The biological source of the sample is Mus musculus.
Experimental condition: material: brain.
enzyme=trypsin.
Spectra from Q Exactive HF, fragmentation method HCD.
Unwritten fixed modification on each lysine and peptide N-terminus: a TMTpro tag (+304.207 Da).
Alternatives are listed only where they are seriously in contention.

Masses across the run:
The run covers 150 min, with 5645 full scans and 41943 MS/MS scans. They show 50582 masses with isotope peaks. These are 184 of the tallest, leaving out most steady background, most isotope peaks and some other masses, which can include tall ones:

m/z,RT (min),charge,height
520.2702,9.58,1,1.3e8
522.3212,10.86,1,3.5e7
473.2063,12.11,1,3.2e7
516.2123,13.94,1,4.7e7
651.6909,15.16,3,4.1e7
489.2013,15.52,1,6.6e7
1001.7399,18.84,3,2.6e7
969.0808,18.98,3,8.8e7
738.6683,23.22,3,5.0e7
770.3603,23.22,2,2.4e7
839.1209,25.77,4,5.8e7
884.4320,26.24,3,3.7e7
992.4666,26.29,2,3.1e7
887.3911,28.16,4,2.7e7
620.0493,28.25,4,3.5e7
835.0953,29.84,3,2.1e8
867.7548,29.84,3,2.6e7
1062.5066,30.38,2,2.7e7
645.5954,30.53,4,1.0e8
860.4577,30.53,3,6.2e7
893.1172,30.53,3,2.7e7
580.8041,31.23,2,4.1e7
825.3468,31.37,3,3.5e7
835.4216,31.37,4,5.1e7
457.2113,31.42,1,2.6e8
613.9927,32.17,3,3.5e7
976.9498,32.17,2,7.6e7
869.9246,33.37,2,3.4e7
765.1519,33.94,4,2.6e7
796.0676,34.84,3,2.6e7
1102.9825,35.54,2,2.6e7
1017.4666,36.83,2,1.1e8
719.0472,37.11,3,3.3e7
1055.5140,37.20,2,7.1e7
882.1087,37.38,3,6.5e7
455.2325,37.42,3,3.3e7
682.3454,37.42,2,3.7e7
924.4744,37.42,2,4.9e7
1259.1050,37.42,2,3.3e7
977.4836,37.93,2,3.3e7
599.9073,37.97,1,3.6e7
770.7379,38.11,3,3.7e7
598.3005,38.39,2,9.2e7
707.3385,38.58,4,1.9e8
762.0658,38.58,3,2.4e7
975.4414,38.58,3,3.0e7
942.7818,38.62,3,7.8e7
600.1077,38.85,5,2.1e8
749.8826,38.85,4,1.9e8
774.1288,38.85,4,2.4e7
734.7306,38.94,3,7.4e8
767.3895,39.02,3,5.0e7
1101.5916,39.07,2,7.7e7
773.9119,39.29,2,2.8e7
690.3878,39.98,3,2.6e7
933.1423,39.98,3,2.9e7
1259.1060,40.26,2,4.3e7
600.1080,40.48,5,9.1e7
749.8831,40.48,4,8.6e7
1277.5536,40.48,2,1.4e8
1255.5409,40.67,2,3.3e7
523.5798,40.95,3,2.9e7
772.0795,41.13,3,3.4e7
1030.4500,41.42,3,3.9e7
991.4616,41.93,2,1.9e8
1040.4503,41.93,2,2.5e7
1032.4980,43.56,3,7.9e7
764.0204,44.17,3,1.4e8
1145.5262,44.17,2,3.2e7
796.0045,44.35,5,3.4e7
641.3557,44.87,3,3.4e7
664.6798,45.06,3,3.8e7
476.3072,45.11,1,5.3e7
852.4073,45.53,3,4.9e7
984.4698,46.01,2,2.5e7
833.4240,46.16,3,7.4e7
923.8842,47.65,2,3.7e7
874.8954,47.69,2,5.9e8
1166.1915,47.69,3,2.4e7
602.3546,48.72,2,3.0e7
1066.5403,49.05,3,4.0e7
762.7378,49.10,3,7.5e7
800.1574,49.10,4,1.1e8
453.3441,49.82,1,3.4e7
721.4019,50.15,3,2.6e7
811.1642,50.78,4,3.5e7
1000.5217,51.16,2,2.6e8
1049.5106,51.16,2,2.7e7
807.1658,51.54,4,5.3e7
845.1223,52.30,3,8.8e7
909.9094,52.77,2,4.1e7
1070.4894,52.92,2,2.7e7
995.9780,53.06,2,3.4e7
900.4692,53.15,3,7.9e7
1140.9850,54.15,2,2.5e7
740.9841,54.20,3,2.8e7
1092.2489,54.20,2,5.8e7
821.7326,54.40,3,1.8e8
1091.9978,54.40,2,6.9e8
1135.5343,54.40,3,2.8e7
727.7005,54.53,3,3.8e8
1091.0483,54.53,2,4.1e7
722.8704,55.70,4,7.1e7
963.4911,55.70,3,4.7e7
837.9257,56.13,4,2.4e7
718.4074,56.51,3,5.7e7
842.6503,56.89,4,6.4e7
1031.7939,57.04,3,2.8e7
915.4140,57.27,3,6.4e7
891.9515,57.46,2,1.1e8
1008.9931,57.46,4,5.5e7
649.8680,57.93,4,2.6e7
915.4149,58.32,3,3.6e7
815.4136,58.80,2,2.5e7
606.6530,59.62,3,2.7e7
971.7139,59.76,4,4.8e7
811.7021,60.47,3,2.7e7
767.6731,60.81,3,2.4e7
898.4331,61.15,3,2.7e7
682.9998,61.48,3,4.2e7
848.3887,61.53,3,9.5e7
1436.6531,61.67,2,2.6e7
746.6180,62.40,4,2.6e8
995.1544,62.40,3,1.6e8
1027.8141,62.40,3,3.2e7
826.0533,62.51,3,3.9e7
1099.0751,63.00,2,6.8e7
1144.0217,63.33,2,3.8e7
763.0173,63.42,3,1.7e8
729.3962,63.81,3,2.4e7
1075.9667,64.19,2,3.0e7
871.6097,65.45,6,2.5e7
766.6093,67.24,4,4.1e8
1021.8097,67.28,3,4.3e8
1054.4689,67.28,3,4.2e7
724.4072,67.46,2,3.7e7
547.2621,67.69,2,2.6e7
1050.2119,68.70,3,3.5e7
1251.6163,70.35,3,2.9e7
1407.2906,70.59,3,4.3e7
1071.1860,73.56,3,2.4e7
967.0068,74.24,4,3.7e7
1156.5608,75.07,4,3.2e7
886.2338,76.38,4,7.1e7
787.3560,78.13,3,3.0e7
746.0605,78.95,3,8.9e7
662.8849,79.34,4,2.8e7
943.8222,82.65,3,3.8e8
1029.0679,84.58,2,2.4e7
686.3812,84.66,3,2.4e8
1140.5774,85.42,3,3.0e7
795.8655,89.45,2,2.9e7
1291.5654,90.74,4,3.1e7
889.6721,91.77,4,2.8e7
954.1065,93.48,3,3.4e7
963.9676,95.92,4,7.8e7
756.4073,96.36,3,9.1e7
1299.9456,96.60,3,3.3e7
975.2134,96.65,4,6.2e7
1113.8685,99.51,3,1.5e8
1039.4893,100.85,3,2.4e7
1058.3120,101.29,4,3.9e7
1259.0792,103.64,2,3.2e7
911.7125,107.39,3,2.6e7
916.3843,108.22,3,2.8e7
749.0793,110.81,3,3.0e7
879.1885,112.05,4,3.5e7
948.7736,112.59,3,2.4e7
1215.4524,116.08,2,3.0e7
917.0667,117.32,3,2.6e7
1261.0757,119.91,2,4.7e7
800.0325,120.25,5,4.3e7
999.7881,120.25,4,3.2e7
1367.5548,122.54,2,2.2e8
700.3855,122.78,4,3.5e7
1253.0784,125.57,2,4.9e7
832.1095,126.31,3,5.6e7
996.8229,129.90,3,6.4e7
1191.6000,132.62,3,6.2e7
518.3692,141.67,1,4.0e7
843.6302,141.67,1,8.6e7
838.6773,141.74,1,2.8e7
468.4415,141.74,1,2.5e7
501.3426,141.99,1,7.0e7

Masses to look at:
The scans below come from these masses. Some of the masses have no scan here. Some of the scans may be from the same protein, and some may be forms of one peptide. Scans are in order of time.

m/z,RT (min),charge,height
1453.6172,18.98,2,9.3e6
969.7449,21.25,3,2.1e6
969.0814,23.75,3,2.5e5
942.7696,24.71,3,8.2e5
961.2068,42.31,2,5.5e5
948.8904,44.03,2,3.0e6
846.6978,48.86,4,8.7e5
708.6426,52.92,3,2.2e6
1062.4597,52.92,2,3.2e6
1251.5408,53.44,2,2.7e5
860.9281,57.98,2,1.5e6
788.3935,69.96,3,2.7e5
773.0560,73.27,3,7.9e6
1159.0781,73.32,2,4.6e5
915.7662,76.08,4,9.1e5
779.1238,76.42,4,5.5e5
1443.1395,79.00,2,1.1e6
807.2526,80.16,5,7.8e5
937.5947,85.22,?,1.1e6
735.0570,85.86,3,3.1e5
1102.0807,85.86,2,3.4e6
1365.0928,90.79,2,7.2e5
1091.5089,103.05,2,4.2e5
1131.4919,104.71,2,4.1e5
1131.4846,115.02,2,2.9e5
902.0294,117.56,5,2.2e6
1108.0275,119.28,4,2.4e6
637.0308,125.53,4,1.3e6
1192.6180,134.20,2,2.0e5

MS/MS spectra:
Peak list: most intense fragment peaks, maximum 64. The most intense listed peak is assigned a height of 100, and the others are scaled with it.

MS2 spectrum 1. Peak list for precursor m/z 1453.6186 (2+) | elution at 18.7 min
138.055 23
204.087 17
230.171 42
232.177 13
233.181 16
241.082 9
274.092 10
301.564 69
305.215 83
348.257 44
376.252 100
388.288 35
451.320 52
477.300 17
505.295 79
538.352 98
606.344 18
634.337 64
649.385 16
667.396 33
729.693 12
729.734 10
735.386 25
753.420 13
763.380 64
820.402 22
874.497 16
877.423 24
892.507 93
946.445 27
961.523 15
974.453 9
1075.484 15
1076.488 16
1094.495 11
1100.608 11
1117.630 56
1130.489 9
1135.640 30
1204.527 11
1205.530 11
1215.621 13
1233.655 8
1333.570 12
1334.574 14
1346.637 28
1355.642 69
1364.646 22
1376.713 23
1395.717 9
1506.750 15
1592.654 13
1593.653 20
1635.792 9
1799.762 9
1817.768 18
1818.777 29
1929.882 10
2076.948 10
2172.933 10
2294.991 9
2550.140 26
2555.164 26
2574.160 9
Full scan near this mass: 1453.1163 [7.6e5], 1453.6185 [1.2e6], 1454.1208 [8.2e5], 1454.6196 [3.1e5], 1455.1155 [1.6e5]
Top hit: AEEEGGS[+79.9663]EEEGSDRS[+79.9663]PQESK at M+1
Chance of being right: 0.99
Other possibilities: none found
Source protein: Neurofilament medium polypeptide (Nefm, P08553)
Peak annotations:
  305.215 tag ion
  348.257 a1
  376.252 b1
  451.320 y1
  477.300 a2
  505.295 b2
  538.352 y2
  606.344 a3
  634.337 b3
  649.385 y3-H2O
  667.396 y3
  735.386 a4
  763.380 b4
  820.402 b5
  874.497 y5-H2O
  877.423 b6
  892.507 y5
  946.445 b7-H3PO4
  961.523 y6-H3PO4
  1075.484 b8-H3PO4
  1076.488 b8-H3PO4 M+1
  1117.630 y7-H3PO4
  1204.527 b9-H3PO4
  1205.530 b9-H3PO4 M+1
  1333.570 b10-H3PO4
  1334.574 b10-H3PO4 M+1
  1376.713 y10-H3PO4
  1592.654 b13-H3PO4
  1593.653 b13-H3PO4 M+1

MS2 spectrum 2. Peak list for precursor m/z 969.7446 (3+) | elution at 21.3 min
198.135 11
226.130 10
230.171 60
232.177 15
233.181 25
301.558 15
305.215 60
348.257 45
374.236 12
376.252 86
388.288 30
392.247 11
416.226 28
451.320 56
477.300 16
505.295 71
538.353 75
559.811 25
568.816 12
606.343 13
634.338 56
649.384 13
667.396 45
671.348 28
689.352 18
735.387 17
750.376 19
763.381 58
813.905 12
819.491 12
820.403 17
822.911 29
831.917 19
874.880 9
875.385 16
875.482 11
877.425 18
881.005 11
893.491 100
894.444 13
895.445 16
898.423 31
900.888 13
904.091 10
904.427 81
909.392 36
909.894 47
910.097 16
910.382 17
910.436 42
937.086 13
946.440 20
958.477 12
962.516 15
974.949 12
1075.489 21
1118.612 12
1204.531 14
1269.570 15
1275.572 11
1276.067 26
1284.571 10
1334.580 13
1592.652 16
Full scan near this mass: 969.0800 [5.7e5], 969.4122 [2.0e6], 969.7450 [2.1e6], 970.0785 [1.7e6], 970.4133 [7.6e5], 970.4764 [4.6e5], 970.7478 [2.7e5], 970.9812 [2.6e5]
Top hit: AEEEGGSEEEGS[+79.9663]DRS[+79.9663]PQ[+0.9840]ESK at M+1
Chance of being right: 0.90
Other possibilities: none found
Source protein: Neurofilament medium polypeptide (Nefm, P08553)
Peak annotations:
  305.215 tag ion
  348.257 a1
  376.252 b1
  451.320 y1
  477.300 a2
  505.295 b2
  538.353 y2
  559.811 y7-H3PO4^2
  606.343 a3
  634.338 b3
  649.384 y3-H2O
  667.396 y3
  735.387 a4
  763.381 b4
  820.403 b5
  874.880 b14-H3PO4^2
  875.385 b14-H3PO4^2 M+1
  875.482 y5-H2O
  877.425 b6
  893.491 y5
  946.440 b7-H2O
  962.516 y6-H3PO4
  1075.489 b8-H2O
  1118.612 y7-H3PO4
  1204.531 b9-H2O
  1592.652 b13-H3PO4

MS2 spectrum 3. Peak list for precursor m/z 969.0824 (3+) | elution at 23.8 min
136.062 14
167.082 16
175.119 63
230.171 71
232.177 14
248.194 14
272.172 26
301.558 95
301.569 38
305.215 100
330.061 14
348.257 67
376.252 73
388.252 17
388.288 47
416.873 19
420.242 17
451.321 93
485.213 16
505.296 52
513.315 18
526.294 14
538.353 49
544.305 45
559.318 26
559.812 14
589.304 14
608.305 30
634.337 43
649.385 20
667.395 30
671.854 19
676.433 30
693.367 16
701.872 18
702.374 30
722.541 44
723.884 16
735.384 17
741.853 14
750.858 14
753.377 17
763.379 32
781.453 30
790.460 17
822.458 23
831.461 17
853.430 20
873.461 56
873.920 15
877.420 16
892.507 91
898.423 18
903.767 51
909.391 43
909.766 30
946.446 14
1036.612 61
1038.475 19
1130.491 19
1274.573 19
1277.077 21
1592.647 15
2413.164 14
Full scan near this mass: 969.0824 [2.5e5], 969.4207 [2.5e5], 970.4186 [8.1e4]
Top hit: AEEEGGS[+79.9663]EEEGSDRS[+79.9663]PQESK
Chance of being right: 0.95
Other possibilities: none found
Source protein: Neurofilament medium polypeptide (Nefm, P08553)
Peak annotations:
  305.215 tag ion
  348.257 a1
  376.252 b1
  451.321 y1
  505.296 b2
  538.353 y2
  559.318 y7-H3PO4^2
  608.305 y7^2
  634.337 b3
  649.385 y3-H2O
  667.395 y3
  735.384 a4
  753.377 y11-H3PO4^2
  763.379 b4
  877.420 b6
  892.507 y5
  946.446 b7-H3PO4
  1592.647 b13-H3PO4

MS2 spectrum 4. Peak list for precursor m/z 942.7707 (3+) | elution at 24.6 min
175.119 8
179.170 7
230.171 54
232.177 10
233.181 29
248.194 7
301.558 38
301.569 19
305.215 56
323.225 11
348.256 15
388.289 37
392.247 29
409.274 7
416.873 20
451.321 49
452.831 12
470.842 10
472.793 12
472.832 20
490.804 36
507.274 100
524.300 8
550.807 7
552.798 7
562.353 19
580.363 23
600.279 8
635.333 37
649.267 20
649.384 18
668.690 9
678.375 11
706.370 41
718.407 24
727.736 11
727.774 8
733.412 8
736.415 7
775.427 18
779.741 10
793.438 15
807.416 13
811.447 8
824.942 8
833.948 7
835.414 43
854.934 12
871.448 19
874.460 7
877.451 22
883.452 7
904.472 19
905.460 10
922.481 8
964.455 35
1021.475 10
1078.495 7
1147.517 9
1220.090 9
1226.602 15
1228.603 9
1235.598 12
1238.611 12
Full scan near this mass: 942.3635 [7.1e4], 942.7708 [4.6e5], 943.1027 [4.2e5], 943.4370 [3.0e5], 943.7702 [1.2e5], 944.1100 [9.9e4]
Top hit: SDQAEEGGS[+79.9663]EKEGSS[+79.9663]EK
Chance of being right: 0.90
Other possibilities: SDQAEEGGS[+79.9663]EKEGS[+79.9663]SEK - 0.10
Same sequence; the site is what is uncertain.
Source protein: Neurofilament medium polypeptide (Nefm, P08553)
Peak annotations under the best match:
  305.215 tag ion
  392.247 b1
  451.321 y1
  507.274 b2
  562.353 y2-H2O
  580.363 y2
  635.333 b3
  649.384 y3-H3PO4
  678.375 a4
  706.370 b4
  736.415 y4-H3PO4
  793.438 y5-H3PO4
  807.416 a5
  835.414 b5
  854.934 b11-H3PO4^2
  922.481 y6-H3PO4
  964.455 b6
  1021.475 b7
  1078.495 b8
  1147.517 b9-H3PO4

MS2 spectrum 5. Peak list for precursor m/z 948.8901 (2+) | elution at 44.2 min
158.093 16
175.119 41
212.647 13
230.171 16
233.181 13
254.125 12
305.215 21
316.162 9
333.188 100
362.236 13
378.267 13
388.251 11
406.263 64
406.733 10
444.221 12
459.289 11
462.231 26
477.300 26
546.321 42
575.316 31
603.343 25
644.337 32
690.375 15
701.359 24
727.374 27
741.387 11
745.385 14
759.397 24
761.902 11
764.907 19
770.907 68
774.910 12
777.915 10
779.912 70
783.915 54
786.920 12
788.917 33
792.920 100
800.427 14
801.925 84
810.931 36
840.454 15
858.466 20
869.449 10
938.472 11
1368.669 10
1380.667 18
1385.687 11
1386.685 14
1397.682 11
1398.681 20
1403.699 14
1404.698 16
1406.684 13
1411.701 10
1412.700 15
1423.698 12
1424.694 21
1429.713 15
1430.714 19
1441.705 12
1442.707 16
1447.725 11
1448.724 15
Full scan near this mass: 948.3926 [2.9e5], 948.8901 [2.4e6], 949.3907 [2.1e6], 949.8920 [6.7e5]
Top hit: TAS[+79.9663]GSS[+79.9663]VTS[+79.9663]LEGTR
Chance of being right: 0.70
Other possibilities: TAS[+79.9663]GS[+79.9663]SVTS[+79.9663]LEGTR - 0.10; TASGS[+79.9663]S[+79.9663]VTS[+79.9663]LEGTR - 0.05
Same sequence; the site is what is uncertain.
Source protein: Protein NDRG1 (Ndrg1, Q62433)
Peak annotations under the best match:
  158.093 y1-NH3
  175.119 y1
  305.215 tag ion
  316.162 y3-NH3
  333.188 y3
  378.267 a1
  406.263 b1
  444.221 y4-H2O
  459.289 b2-H2O
  462.231 y4
  477.300 b2
  546.321 b3-H3PO4
  575.316 y5
  603.343 b4-H3PO4
  644.337 y6-H3PO4
  690.375 b5-H3PO4
  745.385 y7-H3PO4

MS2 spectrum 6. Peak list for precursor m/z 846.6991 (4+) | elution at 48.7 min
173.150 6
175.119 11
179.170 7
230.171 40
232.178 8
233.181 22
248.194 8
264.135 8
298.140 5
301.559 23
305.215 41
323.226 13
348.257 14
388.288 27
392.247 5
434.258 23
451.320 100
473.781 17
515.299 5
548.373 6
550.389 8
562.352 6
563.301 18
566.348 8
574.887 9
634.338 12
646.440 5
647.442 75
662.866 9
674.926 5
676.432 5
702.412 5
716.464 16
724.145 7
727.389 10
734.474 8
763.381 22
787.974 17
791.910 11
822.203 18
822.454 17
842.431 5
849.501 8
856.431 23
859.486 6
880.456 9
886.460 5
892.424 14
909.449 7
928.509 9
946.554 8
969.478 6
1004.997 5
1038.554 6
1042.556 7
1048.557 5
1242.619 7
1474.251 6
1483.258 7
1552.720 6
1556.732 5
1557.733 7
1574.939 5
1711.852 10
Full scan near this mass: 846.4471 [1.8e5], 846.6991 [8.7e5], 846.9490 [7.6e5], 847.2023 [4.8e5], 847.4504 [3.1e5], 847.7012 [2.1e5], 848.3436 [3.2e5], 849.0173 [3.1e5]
Top hit: EEAEEKEEEPEAEKS[+79.9663]PVK
Chance of being right: 0.99
Other possibilities: none found
Source protein: Neurofilament medium polypeptide (Nefm, P08553)
Peak annotations:
  298.140 PEA internal
  305.215 tag ion
  434.258 b1
  451.320 y1
  550.389 y2
  562.352 EK internal
  563.301 b2
  574.887 y5-H3PO4^2
  634.338 b3
  647.442 y3
  662.866 b6^2
  674.926 y7-H3PO4^2
  716.464 y4-H3PO4
  727.389 b7^2
  763.381 b4
  787.974 y9-H3PO4^2
  791.910 b8^2
  822.203 precursor-H3PO4^4
  822.454 precursor-H3PO4^4 M+1
  856.431 b9^2
  859.486 PEAEK internal
  892.424 b5
  969.478 b11^2
  1004.997 b12^2
  1574.939 y9-H3PO4
  1711.852 b9

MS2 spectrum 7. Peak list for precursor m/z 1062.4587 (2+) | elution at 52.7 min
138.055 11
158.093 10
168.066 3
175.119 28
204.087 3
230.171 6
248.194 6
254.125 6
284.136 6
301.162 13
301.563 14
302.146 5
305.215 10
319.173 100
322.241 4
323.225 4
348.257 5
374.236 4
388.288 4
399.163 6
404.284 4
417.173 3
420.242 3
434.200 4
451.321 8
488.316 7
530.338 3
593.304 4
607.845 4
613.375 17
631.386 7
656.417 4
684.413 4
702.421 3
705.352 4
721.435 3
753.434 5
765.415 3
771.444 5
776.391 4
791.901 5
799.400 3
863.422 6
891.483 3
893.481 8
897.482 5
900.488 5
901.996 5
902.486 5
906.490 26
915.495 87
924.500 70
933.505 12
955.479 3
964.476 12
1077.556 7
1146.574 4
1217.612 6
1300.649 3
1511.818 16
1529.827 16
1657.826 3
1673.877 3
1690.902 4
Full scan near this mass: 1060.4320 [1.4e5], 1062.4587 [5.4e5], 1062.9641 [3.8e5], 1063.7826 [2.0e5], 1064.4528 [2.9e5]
Top hit: S[+79.9663]RT[+79.9663]AS[+79.9663]LTSAASIDGSR
Chance of being right: 0.98
Other possibilities: none found
Source protein: Protein NDRG2 (Ndrg2, Q9QYG0)
Peak annotations:
  158.093 y1-NH3
  175.119 y1
  301.162 y3-H2O
  302.146 y3-NH3
  305.215 tag ion
  319.173 y3
  417.173 y4-NH3
  434.200 y4
  530.338 b2-H3PO4
  705.352 y7
  776.391 y8
  863.422 y9
  964.476 y10
  1077.556 y11
  1146.574 y12-H3PO4
  1217.612 y13-H3PO4

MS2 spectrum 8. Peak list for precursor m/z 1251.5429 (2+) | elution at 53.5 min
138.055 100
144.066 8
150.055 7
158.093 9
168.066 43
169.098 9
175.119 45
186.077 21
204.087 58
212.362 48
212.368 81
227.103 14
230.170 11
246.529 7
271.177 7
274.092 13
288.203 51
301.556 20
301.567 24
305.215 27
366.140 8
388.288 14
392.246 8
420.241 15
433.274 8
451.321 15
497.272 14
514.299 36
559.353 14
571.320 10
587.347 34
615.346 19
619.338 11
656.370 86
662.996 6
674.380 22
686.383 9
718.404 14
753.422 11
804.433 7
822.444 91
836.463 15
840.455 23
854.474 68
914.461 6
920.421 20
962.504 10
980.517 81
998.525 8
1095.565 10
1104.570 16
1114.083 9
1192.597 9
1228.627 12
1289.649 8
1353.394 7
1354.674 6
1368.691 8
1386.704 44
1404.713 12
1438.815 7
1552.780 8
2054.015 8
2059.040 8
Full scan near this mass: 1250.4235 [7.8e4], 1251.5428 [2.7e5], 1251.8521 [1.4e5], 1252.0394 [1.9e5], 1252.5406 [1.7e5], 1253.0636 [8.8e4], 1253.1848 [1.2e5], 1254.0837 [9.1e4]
Top hit: unidentified

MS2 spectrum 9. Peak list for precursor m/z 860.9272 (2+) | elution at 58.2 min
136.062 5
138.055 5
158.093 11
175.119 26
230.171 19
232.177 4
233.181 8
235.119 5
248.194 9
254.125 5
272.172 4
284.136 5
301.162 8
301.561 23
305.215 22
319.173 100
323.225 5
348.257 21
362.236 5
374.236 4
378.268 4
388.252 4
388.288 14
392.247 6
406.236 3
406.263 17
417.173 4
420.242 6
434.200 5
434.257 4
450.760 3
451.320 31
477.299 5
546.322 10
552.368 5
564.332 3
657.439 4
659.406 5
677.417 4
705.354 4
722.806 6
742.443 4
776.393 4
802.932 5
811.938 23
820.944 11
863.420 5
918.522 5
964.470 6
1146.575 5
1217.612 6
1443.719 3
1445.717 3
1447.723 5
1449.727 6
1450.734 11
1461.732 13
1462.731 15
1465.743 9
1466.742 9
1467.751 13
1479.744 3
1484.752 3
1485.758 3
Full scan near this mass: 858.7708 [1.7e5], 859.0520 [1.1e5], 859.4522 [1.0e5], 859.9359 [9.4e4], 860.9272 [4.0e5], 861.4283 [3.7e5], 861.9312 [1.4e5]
Top hit: TASLT[+79.9663]SAASIDGSR
Chance of being right: 0.50
Other possibilities: TAS[+79.9663]LTSAASIDGSR - 0.45
Same sequence; the site is what is uncertain.
Source protein: Protein NDRG2 (Ndrg2, Q9QYG0)
Peak annotations under the best match:
  158.093 y1-NH3
  175.119 y1
  301.162 y3-H2O
  305.215 tag ion
  319.173 y3
  378.268 a1
  406.263 b1
  417.173 y4-NH3
  434.200 y4
  477.299 b2
  546.322 b3-H2O
  564.332 b3
  659.406 b4-H2O
  677.417 b4
  705.354 y7
  776.393 y8
  811.938 precursor-H3PO4^2
  863.420 y9
  918.522 b7-H3PO4
  1146.575 y12-H3PO4
  1217.612 y13-H3PO4

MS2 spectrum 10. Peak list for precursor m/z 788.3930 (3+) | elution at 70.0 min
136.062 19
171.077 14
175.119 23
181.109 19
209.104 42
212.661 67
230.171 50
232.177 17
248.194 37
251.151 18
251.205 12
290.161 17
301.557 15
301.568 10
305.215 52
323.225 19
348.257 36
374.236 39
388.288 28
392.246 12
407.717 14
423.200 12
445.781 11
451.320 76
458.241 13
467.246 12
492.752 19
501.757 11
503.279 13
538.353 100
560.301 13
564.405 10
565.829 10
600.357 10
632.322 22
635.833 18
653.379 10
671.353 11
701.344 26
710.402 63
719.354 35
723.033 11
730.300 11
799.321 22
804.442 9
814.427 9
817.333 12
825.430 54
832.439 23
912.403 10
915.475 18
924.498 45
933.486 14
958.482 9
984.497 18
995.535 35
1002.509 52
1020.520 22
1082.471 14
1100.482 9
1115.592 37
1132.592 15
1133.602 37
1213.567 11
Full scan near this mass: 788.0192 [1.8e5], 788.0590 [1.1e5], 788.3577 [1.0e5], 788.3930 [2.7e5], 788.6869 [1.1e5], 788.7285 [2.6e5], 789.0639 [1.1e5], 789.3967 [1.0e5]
Top hit: S[+79.9663]EESLTSLHAVDGDSK
Chance of being right: 0.99
Other possibilities: none found
Source protein: Rho GTPase-activating protein 32 (Arhgap32, Q811P8)
Peak annotations:
  181.109 HA-CO internal
  209.104 HA internal
  251.151 LH internal
  305.215 tag ion
  423.200 HAVD internal
  451.320 y1
  503.279 b2-H3PO4
  538.353 y2
  632.322 b3-H3PO4
  635.833 b9-H3PO4^2
  653.379 y3
  671.353 b10-H3PO4^2
  710.402 y4
  719.354 b4-H3PO4
  730.300 b3
  799.321 b4-H2O
  817.333 b4
  825.430 y5
  832.439 b5-H3PO4
  912.403 b5-H2O
  924.498 y6
  933.486 b6-H3PO4
  995.535 y7
  1020.520 b7-H3PO4
  1100.482 b7-H2O
  1132.592 y8
  1133.602 b8-H3PO4
  1213.567 b8-H2O

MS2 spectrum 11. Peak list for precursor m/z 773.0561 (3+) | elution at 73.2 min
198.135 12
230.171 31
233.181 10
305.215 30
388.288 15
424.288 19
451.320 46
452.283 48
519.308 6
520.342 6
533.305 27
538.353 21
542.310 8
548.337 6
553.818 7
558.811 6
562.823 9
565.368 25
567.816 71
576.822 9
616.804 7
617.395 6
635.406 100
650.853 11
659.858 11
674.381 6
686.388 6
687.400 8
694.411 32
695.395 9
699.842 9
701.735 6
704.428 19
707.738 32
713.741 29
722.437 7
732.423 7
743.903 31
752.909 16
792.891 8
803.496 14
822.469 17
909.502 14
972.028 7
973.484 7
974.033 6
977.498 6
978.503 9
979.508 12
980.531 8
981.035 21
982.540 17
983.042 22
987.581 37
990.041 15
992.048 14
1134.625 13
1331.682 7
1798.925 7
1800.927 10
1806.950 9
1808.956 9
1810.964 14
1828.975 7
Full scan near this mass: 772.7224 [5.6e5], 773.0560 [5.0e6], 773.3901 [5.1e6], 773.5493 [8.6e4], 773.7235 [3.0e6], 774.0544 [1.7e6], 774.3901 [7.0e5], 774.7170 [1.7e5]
Top hit: FLEQSRS[+79.9663]PSVS[+79.9663]PSK
Chance of being right: 0.90
Other possibilities: FLEQSRS[+79.9663]PS[+79.9663]VSPSK - 0.10
Same sequence; the site is what is uncertain.
Source protein: Syndetin (Vps50, Q8CI71)
Peak annotations under the best match:
  305.215 tag ion
  424.288 a1
  451.320 y1
  452.283 b1
  520.342 y2-H2O
  533.305 b6^2
  538.353 y2
  565.368 b2
  567.816 b7-H3PO4^2
  616.804 b7^2
  617.395 y3-H2O
  635.406 y3
  659.858 b9-H3PO4^2
  694.411 b3
  699.842 b9-H2O^2
  704.428 y4-H3PO4
  792.891 b11-H3PO4^2
  803.496 y5-H3PO4
  822.469 b4
  909.502 b5
  987.581 y7-H3PO4
  1134.625 b7-H3PO4

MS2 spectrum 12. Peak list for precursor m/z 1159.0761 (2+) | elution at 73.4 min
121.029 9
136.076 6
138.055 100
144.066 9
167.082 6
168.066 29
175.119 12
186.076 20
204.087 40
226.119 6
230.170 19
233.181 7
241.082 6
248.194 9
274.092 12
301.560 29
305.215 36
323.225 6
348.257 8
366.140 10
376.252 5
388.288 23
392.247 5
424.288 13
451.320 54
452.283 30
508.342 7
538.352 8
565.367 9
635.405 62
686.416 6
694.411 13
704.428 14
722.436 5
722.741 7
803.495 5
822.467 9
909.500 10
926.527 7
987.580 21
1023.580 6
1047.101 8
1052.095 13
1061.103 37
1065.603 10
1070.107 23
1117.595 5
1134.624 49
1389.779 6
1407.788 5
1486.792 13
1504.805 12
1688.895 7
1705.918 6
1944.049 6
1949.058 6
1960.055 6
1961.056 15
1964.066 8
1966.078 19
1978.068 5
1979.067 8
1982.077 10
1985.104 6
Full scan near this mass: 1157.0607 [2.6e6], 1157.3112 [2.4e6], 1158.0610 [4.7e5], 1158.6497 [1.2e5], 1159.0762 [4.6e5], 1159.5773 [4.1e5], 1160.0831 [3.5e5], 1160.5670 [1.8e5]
Same neutral mass as scan 11, in a different charge state and at about the same time. Shared peaks include that scan's b1, b2, b3, b4, b5, y1, y2 and y3.
Top hit: FLEQSRS[+79.9663]PSVS[+79.9663]PSK
Chance of being right: 0.75
Other possibilities: FLEQSRS[+79.9663]PS[+79.9663]VSPSK - 0.25
Same sequence; the site is what is uncertain.
Source protein: Syndetin (Vps50, Q8CI71)
Peak annotations under the best match:
  305.215 tag ion
  424.288 a1
  451.320 y1
  452.283 b1
  538.352 y2
  565.367 b2
  635.405 y3
  694.411 b3
  704.428 y4-H3PO4
  803.495 y5-H3PO4
  822.467 b4
  909.500 b5
  987.580 y7-H3PO4
  1065.603 b6
  1134.624 b7-H3PO4

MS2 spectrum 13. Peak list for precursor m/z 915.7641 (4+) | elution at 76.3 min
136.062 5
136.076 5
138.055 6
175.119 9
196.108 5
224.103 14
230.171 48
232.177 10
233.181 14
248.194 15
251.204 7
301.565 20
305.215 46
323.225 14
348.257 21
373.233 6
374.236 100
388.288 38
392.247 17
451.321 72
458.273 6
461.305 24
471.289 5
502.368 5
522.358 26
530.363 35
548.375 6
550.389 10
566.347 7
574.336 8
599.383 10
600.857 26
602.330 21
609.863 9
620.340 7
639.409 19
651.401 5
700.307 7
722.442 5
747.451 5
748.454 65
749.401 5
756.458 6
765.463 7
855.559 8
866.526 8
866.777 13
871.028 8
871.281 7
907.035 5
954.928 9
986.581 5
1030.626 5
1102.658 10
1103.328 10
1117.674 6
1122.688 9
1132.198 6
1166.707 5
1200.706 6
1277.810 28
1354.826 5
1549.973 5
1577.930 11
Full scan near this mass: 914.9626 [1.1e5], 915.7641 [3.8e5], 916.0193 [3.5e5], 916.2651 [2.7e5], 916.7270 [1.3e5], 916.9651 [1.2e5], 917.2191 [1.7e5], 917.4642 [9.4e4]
Top hit: S[+79.9663]PMPKS[+79.9663]PVEEVKPKPEAK at M+1
Chance of being right: 0.99
Other possibilities: none found
Source protein: Neurofilament medium polypeptide (Nefm, P08553)
Peak annotations:
  305.215 tag ion
  451.321 y1
  471.289 b2-H3PO4
  522.358 y2
  566.347 b5-H3PO4^2
  602.330 b3-H3PO4
  639.409 y6^2
  651.401 y3
  700.307 b3
  748.454 y4
  756.458 PKPE internal
  855.559 y7^2
  986.581 PVEEVK internal
  1132.198 y12^2
  1166.707 y13-H3PO4^2
  1277.810 y6

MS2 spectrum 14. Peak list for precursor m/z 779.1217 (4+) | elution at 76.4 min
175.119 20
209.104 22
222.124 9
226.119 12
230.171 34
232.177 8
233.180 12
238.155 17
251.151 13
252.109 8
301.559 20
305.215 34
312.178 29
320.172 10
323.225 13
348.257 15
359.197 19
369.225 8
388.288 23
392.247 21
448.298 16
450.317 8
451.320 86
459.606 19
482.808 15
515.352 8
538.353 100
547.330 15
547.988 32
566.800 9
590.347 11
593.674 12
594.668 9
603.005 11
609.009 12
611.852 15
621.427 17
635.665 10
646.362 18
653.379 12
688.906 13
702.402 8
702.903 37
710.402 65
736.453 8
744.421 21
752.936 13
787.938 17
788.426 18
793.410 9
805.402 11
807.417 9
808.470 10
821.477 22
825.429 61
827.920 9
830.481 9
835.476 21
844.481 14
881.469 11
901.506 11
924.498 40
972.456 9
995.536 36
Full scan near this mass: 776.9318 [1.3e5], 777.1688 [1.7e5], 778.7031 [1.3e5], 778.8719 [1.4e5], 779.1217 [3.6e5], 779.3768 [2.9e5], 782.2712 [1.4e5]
Top hit: SAKS[+79.9663]EESLT[+79.9663]S[+79.9663]LHAVDGDSK
Chance of being right: 0.35
Other possibilities: SAKS[+79.9663]EES[+79.9663]LTS[+79.9663]LHAVDGDSK - 0.30; SAKS[+79.9663]EES[+79.9663]LT[+79.9663]SLHAVDGDSK - 0.30
Same sequence; the site is what is uncertain.
Source protein: Rho GTPase-activating protein 32 (Arhgap32, Q811P8)
Peak annotations under the best match:
  305.215 tag ion
  392.247 b1
  448.298 b3^2
  451.320 y1
  482.808 b4-H3PO4^2
  538.353 y2
  547.330 b5-H3PO4^2
  566.800 y8^2
  611.852 b6-H3PO4^2
  653.379 y3
  710.402 y4
  807.417 y5-H2O
  825.429 y5
  924.498 y6
  995.536 y7

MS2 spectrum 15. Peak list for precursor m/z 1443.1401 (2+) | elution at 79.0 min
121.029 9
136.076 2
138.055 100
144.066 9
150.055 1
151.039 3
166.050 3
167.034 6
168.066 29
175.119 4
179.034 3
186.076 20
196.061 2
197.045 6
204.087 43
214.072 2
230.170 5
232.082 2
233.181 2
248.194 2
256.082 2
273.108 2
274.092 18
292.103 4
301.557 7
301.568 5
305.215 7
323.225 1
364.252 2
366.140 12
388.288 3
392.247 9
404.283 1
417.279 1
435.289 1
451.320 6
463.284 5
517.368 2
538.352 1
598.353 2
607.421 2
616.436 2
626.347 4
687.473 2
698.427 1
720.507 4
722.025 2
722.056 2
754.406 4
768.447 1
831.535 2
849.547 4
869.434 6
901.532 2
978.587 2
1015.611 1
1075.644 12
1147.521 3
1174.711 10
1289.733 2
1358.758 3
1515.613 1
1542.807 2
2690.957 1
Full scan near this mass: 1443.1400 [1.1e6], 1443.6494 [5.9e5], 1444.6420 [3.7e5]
Top hit: SAYQDYDS[+79.9663]DS[+79.9663]DVPEELKR
Chance of being right: 0.90
Other possibilities: SAYQDY[+79.9663]DSDS[+79.9663]DVPEELKR - 0.05
Same sequence; the site is what is uncertain.
Source protein: Syndetin (Vps50, Q8CI71)
Peak annotations under the best match:
  136.076 imm(Y)
  175.119 y1
  305.215 tag ion
  364.252 a1
  392.247 b1
  435.289 a2
  463.284 b2
  598.353 a3
  607.421 y2
  626.347 b3
  720.507 y3
  754.406 b4
  831.535 y4-H2O
  849.547 y4
  869.434 b5
  978.587 y5
  1075.644 y6
  1147.521 b7
  1174.711 y7
  1289.733 y8
  1358.758 y9-H3PO4

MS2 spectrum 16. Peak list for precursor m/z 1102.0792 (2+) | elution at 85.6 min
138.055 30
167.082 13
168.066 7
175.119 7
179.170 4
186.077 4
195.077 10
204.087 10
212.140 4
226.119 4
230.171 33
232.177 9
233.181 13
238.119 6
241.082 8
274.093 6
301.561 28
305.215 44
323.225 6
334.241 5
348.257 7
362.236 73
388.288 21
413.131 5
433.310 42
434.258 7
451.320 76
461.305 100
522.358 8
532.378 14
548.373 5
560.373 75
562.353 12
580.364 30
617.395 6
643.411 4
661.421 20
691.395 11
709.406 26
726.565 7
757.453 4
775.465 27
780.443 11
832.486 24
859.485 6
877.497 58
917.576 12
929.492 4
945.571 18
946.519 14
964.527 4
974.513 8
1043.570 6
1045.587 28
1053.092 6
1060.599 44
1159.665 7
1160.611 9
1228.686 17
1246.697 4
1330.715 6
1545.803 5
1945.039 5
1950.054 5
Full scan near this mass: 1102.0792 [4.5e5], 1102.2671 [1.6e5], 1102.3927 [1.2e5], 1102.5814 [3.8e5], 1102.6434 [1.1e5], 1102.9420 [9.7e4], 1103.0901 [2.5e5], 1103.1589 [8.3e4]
Top hit: GVVTNGLDVS[+79.9663]PAEEK
Chance of being right: 0.99
Other possibilities: none found
Source protein: Neurofilament medium polypeptide (Nefm, P08553)
Peak annotations:
  305.215 tag ion
  334.241 a1
  362.236 b1
  433.310 a2
  451.320 y1
  461.305 b2
  532.378 a3
  560.373 b3
  562.353 y2-H2O
  580.364 y2
  643.411 b4-H2O
  661.421 b4
  691.395 y3-H2O
  709.406 y3
  757.453 b5-H2O
  775.465 b5
  780.443 y4
  832.486 b6
  859.485 y5-H2O
  877.497 y5
  917.576 a7
  945.571 b7
  946.519 y6-H3PO4
  1043.570 b8-NH3
  1045.587 y7-H3PO4
  1053.092 precursor-H3PO4^2
  1060.599 b8
  1159.665 b9
  1160.611 y8-H3PO4
  1228.686 b10-H3PO4
  1330.715 y10-H3PO4
  1545.803 y12-H3PO4

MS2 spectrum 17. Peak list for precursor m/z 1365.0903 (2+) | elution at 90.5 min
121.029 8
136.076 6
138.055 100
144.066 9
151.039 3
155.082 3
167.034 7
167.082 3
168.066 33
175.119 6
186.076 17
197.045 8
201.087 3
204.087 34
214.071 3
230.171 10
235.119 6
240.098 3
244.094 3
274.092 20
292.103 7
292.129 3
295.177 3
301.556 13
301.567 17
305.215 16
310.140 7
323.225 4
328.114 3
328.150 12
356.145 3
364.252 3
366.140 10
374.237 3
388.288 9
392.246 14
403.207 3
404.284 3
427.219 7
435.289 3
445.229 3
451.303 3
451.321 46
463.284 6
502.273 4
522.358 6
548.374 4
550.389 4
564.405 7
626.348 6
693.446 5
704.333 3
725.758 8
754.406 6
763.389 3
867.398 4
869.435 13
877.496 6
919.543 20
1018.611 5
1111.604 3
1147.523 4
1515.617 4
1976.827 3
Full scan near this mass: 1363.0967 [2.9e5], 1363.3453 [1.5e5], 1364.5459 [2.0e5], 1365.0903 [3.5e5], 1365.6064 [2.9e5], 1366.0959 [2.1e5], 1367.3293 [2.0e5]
Relative to scan 15, the neutral mass is about 156.10 Da lighter. The peaks in common include that scan's b1, b2, b3, b4, b5 and b7. Shifted by that mass: that scan's y2 to 451.321 (y1 here), y3 to 564.405 (y2 here), y4 to 693.446 (y3 here), y6 to 919.543 (y5 here), y7 to 1018.611 (y6 here).
Top hit: SAYQDYDS[+79.9663]DS[+79.9663]DVPEELK
Chance of being right: 0.90
Other possibilities: none found
Source protein: Syndetin (Vps50, Q8CI71)
Peak annotations:
  136.076 imm(Y)
  305.215 tag ion
  356.145 PEE internal
  364.252 a1
  392.246 b1
  435.289 a2
  451.321 y1
  463.284 b2
  564.405 y2
  626.348 b3
  693.446 y3
  754.406 b4
  869.435 b5
  919.543 y5
  1018.611 y6
  1147.523 b7

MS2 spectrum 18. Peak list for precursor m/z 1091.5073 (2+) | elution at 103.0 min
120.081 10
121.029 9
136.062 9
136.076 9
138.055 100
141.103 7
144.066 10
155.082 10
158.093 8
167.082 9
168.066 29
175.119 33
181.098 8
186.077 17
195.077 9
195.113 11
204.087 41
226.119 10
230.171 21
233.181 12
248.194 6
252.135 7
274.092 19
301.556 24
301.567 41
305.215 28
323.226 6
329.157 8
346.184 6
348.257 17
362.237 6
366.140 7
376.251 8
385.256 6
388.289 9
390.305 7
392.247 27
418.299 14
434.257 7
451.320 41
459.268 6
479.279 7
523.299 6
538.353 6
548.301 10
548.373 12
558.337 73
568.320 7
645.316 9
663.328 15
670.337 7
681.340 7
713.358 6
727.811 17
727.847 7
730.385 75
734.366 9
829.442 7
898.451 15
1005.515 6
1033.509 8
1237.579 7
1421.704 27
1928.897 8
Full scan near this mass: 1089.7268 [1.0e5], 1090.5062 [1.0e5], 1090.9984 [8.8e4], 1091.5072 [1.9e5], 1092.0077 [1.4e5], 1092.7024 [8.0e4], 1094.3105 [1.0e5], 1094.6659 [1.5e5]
Top hit: SSSDALS[+79.9663]ASFN[+0.9840]GDVLGNR
Chance of being right: 0.85
Other possibilities: none found
Source protein: Rho GTPase-activating protein 32 (Arhgap32, Q811P8)
Peak annotations:
  120.081 imm(F)
  158.093 y1-NH3
  175.119 y1
  305.215 tag ion
  329.157 y3-NH3
  346.184 y3
  392.247 b1
  459.268 y4
  479.279 b2
  548.301 b3-H2O
  558.337 y5
  663.328 b4-H2O
  681.340 b4
  713.358 y7-NH3
  730.385 y7
  734.366 b5-H2O
  1005.515 b8-H3PO4

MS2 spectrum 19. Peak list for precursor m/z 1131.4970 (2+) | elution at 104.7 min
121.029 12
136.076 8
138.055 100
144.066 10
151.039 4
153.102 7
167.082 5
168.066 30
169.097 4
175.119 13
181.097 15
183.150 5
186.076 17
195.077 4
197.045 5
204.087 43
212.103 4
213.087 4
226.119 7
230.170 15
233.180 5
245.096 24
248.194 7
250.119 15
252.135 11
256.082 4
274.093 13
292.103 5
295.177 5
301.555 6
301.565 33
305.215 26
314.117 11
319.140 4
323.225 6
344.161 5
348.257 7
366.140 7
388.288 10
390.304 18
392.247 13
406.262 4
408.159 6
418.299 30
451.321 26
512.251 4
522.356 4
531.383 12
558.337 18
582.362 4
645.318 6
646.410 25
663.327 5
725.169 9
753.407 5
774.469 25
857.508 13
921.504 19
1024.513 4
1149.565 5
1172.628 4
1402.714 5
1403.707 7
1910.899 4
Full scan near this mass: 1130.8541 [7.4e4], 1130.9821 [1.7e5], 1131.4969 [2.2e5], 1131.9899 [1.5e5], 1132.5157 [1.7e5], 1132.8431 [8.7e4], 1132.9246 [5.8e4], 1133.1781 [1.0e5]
Top hit: SSS[+79.9663]DALS[+79.9663]ASFNGDVLGNR at M+1
Chance of being right: 0.50
Other possibilities: SS[+79.9663]SDALS[+79.9663]ASFNGDVLGNR at M+1 - 0.35
Same sequence; the site is what is uncertain.
Source protein: Rho GTPase-activating protein 32 (Arhgap32, Q811P8)
Peak annotations under the best match:
  175.119 y1
  305.215 tag ion
  392.247 b1
  558.337 y5
  663.327 b4-H3PO4
  1149.565 y11
  1402.714 y14-H3PO4
  1403.707 y14-H3PO4 M+1

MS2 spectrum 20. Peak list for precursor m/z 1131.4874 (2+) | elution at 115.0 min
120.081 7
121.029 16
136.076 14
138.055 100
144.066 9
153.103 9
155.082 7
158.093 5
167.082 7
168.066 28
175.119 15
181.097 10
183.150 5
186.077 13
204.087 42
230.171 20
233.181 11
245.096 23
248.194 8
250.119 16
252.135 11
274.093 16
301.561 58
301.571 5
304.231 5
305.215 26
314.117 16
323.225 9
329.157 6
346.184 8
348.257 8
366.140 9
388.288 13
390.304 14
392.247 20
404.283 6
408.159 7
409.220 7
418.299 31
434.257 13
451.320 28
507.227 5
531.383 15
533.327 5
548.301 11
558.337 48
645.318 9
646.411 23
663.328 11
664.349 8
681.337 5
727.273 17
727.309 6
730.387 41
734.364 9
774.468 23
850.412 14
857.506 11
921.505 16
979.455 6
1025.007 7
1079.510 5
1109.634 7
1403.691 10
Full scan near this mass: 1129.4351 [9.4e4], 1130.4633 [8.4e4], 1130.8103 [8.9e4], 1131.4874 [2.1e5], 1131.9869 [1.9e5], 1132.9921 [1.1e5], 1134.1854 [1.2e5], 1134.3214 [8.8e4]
Relative to scan 18, this peptide measures about 79.96 Da heavier. The peaks in common include that scan's b1, b4, y1, y3, y5 and y7.
Top hit: SSSDALS[+79.9663]AS[+79.9663]FN[+0.9840]GDVLGNR
Chance of being right: 0.65
Other possibilities: none found
Source protein: Rho GTPase-activating protein 32 (Arhgap32, Q811P8), if the peptide is right
Peak annotations:
  120.081 imm(F)
  158.093 y1-NH3
  175.119 y1
  305.215 tag ion
  329.157 y3-NH3
  346.184 y3
  392.247 b1
  548.301 b3-H2O
  558.337 y5
  663.328 b4-H2O
  681.337 b4
  730.387 y7
  734.364 b5-H2O

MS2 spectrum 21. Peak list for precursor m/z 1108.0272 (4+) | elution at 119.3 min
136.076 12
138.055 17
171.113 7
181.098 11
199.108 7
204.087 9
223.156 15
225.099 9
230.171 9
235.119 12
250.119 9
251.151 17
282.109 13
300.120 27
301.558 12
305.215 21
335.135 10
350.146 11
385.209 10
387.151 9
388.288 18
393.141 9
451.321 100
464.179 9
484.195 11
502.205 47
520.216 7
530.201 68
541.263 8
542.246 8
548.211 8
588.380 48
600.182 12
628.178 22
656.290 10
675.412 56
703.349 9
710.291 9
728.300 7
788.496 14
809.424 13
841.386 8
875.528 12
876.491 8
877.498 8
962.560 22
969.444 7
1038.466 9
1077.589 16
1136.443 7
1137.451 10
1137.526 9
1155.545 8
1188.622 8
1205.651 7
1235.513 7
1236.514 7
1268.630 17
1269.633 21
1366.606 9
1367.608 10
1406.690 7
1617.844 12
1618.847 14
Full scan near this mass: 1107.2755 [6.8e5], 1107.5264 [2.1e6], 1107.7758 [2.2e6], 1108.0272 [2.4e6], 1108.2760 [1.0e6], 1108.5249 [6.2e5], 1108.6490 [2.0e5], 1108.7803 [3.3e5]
Top hit: no confident match

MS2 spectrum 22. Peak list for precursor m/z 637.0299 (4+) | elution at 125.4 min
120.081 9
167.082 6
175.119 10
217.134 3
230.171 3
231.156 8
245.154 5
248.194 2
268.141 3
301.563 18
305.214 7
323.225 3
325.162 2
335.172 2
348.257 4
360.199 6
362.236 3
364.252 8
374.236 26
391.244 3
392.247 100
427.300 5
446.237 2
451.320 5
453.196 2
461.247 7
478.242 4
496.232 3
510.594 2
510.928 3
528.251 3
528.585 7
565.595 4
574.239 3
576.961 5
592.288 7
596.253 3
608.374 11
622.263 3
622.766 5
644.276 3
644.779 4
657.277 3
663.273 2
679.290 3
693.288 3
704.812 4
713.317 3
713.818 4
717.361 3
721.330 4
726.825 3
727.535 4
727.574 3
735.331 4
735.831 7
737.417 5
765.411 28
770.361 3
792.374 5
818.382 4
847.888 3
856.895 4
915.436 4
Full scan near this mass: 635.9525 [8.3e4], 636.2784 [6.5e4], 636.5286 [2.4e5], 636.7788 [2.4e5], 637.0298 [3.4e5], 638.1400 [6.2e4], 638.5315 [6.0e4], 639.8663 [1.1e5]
Top hit: no confident match

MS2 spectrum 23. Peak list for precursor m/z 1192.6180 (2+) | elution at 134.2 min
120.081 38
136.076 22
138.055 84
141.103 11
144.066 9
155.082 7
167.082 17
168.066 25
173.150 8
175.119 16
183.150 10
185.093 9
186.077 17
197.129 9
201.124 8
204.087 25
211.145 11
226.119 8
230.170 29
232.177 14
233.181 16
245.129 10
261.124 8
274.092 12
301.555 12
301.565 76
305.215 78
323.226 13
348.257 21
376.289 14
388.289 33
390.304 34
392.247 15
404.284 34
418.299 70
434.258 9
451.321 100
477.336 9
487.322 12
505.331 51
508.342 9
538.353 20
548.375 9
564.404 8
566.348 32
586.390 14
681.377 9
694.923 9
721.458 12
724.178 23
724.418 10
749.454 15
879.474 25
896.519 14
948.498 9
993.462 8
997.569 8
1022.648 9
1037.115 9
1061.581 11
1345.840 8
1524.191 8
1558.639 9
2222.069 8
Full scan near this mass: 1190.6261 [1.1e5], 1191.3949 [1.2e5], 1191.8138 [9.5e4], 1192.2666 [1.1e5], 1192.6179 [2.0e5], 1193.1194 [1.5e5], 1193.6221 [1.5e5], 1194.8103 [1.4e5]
Top hit: LSPFFTLDLS[+79.9663]PTDDK
Chance of being right: 0.99
Other possibilities: none found
Source protein: Rho GTPase-activating protein 32 (Arhgap32, Q811P8)
Peak annotations:
  120.081 imm(F)
  305.215 tag ion
  390.304 a1
  418.299 b1
  451.321 y1
  477.336 a2
  487.322 b2-H2O
  505.331 b2
  566.348 y2
  681.377 y3
  721.458 a4
  749.454 b4
  879.474 y5
  896.519 b5
  948.498 y6-H3PO4
  997.569 b6
  1061.581 y7-H3PO4

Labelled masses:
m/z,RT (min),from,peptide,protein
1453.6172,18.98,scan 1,AEEEGGS[+79.9663]EEEGSDRS[+79.9663]PQESK at M+1,Nefm
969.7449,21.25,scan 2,AEEEGGSEEEGS[+79.9663]DRS[+79.9663]PQ[+0.9840]ESK at M+1,Nefm
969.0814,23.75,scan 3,AEEEGGS[+79.9663]EEEGSDRS[+79.9663]PQESK,Nefm
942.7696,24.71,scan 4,SDQAEEGGS[+79.9663]EKEGSS[+79.9663]EK (site uncertain),Nefm
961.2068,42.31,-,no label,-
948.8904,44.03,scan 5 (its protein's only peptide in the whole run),TAS[+79.9663]GSS[+79.9663]VTS[+79.9663]LEGTR (site uncertain),Ndrg1 (rests on one peptide)
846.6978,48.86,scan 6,EEAEEKEEEPEAEKS[+79.9663]PVK,Nefm
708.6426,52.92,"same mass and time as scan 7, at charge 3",S[+79.9663]RT[+79.9663]AS[+79.9663]LTSAASIDGSR,Ndrg2
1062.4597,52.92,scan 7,S[+79.9663]RT[+79.9663]AS[+79.9663]LTSAASIDGSR,Ndrg2
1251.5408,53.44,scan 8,no label,-
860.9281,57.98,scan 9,TASLT[+79.9663]SAASIDGSR (site uncertain),Ndrg2
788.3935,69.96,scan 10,S[+79.9663]EESLTSLHAVDGDSK,Arhgap32
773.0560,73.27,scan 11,FLEQSRS[+79.9663]PSVS[+79.9663]PSK (site uncertain),Vps50
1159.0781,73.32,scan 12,FLEQSRS[+79.9663]PSVS[+79.9663]PSK (site uncertain),Vps50
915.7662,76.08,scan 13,S[+79.9663]PMPKS[+79.9663]PVEEVKPKPEAK at M+1,Nefm
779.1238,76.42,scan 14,SAKS[+79.9663]EESLT[+79.9663]S[+79.9663]LHAVDGDSK (site uncertain),Arhgap32
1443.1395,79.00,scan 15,SAYQDYDS[+79.9663]DS[+79.9663]DVPEELKR (site uncertain),Vps50
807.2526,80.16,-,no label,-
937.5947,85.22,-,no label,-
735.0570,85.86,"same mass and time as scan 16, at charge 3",GVVTNGLDVS[+79.9663]PAEEK,Nefm
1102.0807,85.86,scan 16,GVVTNGLDVS[+79.9663]PAEEK,Nefm
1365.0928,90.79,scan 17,SAYQDYDS[+79.9663]DS[+79.9663]DVPEELK,Vps50
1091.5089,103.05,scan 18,SSSDALS[+79.9663]ASFN[+0.9840]GDVLGNR,Arhgap32
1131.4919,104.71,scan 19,SSS[+79.9663]DALS[+79.9663]ASFNGDVLGNR at M+1 (site uncertain),Arhgap32
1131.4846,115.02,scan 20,SSSDALS[+79.9663]AS[+79.9663]FN[+0.9840]GDVLGNR (uncertain),"Arhgap32, if the peptide is right"
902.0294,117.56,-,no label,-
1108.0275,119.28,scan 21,no label,-
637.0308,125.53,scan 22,no label,-
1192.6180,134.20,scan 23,LSPFFTLDLS[+79.9663]PTDDK,Arhgap32

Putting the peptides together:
- Scans 1, 2, 3, 4, 6, 13 and 16: 5 peptides of Neurofilament medium polypeptide (Nefm, P08553). These scans cover residues 488-505, 537-553, 605-622, 709-728 and 760-774 of its 848 residues.
- Scans 7 and 9: 2 peptides of Protein NDRG2 (Ndrg2, Q9QYG0). These scans cover residues 328-343 of its 371 residues.
- Scans 10, 14, 18, 19 and 23: 4 peptides of Rho GTPase-activating protein 32 (Arhgap32, Q811P8). These scans cover residues 703-721, 730-747 and 862-876 of its 2089 residues. Scan 20 may belong here too.
- Scans 11, 12, 15 and 17: 3 peptides of Syndetin (Vps50, Q8CI71). These scans cover residues 488-501 and 552-569 of its 964 residues.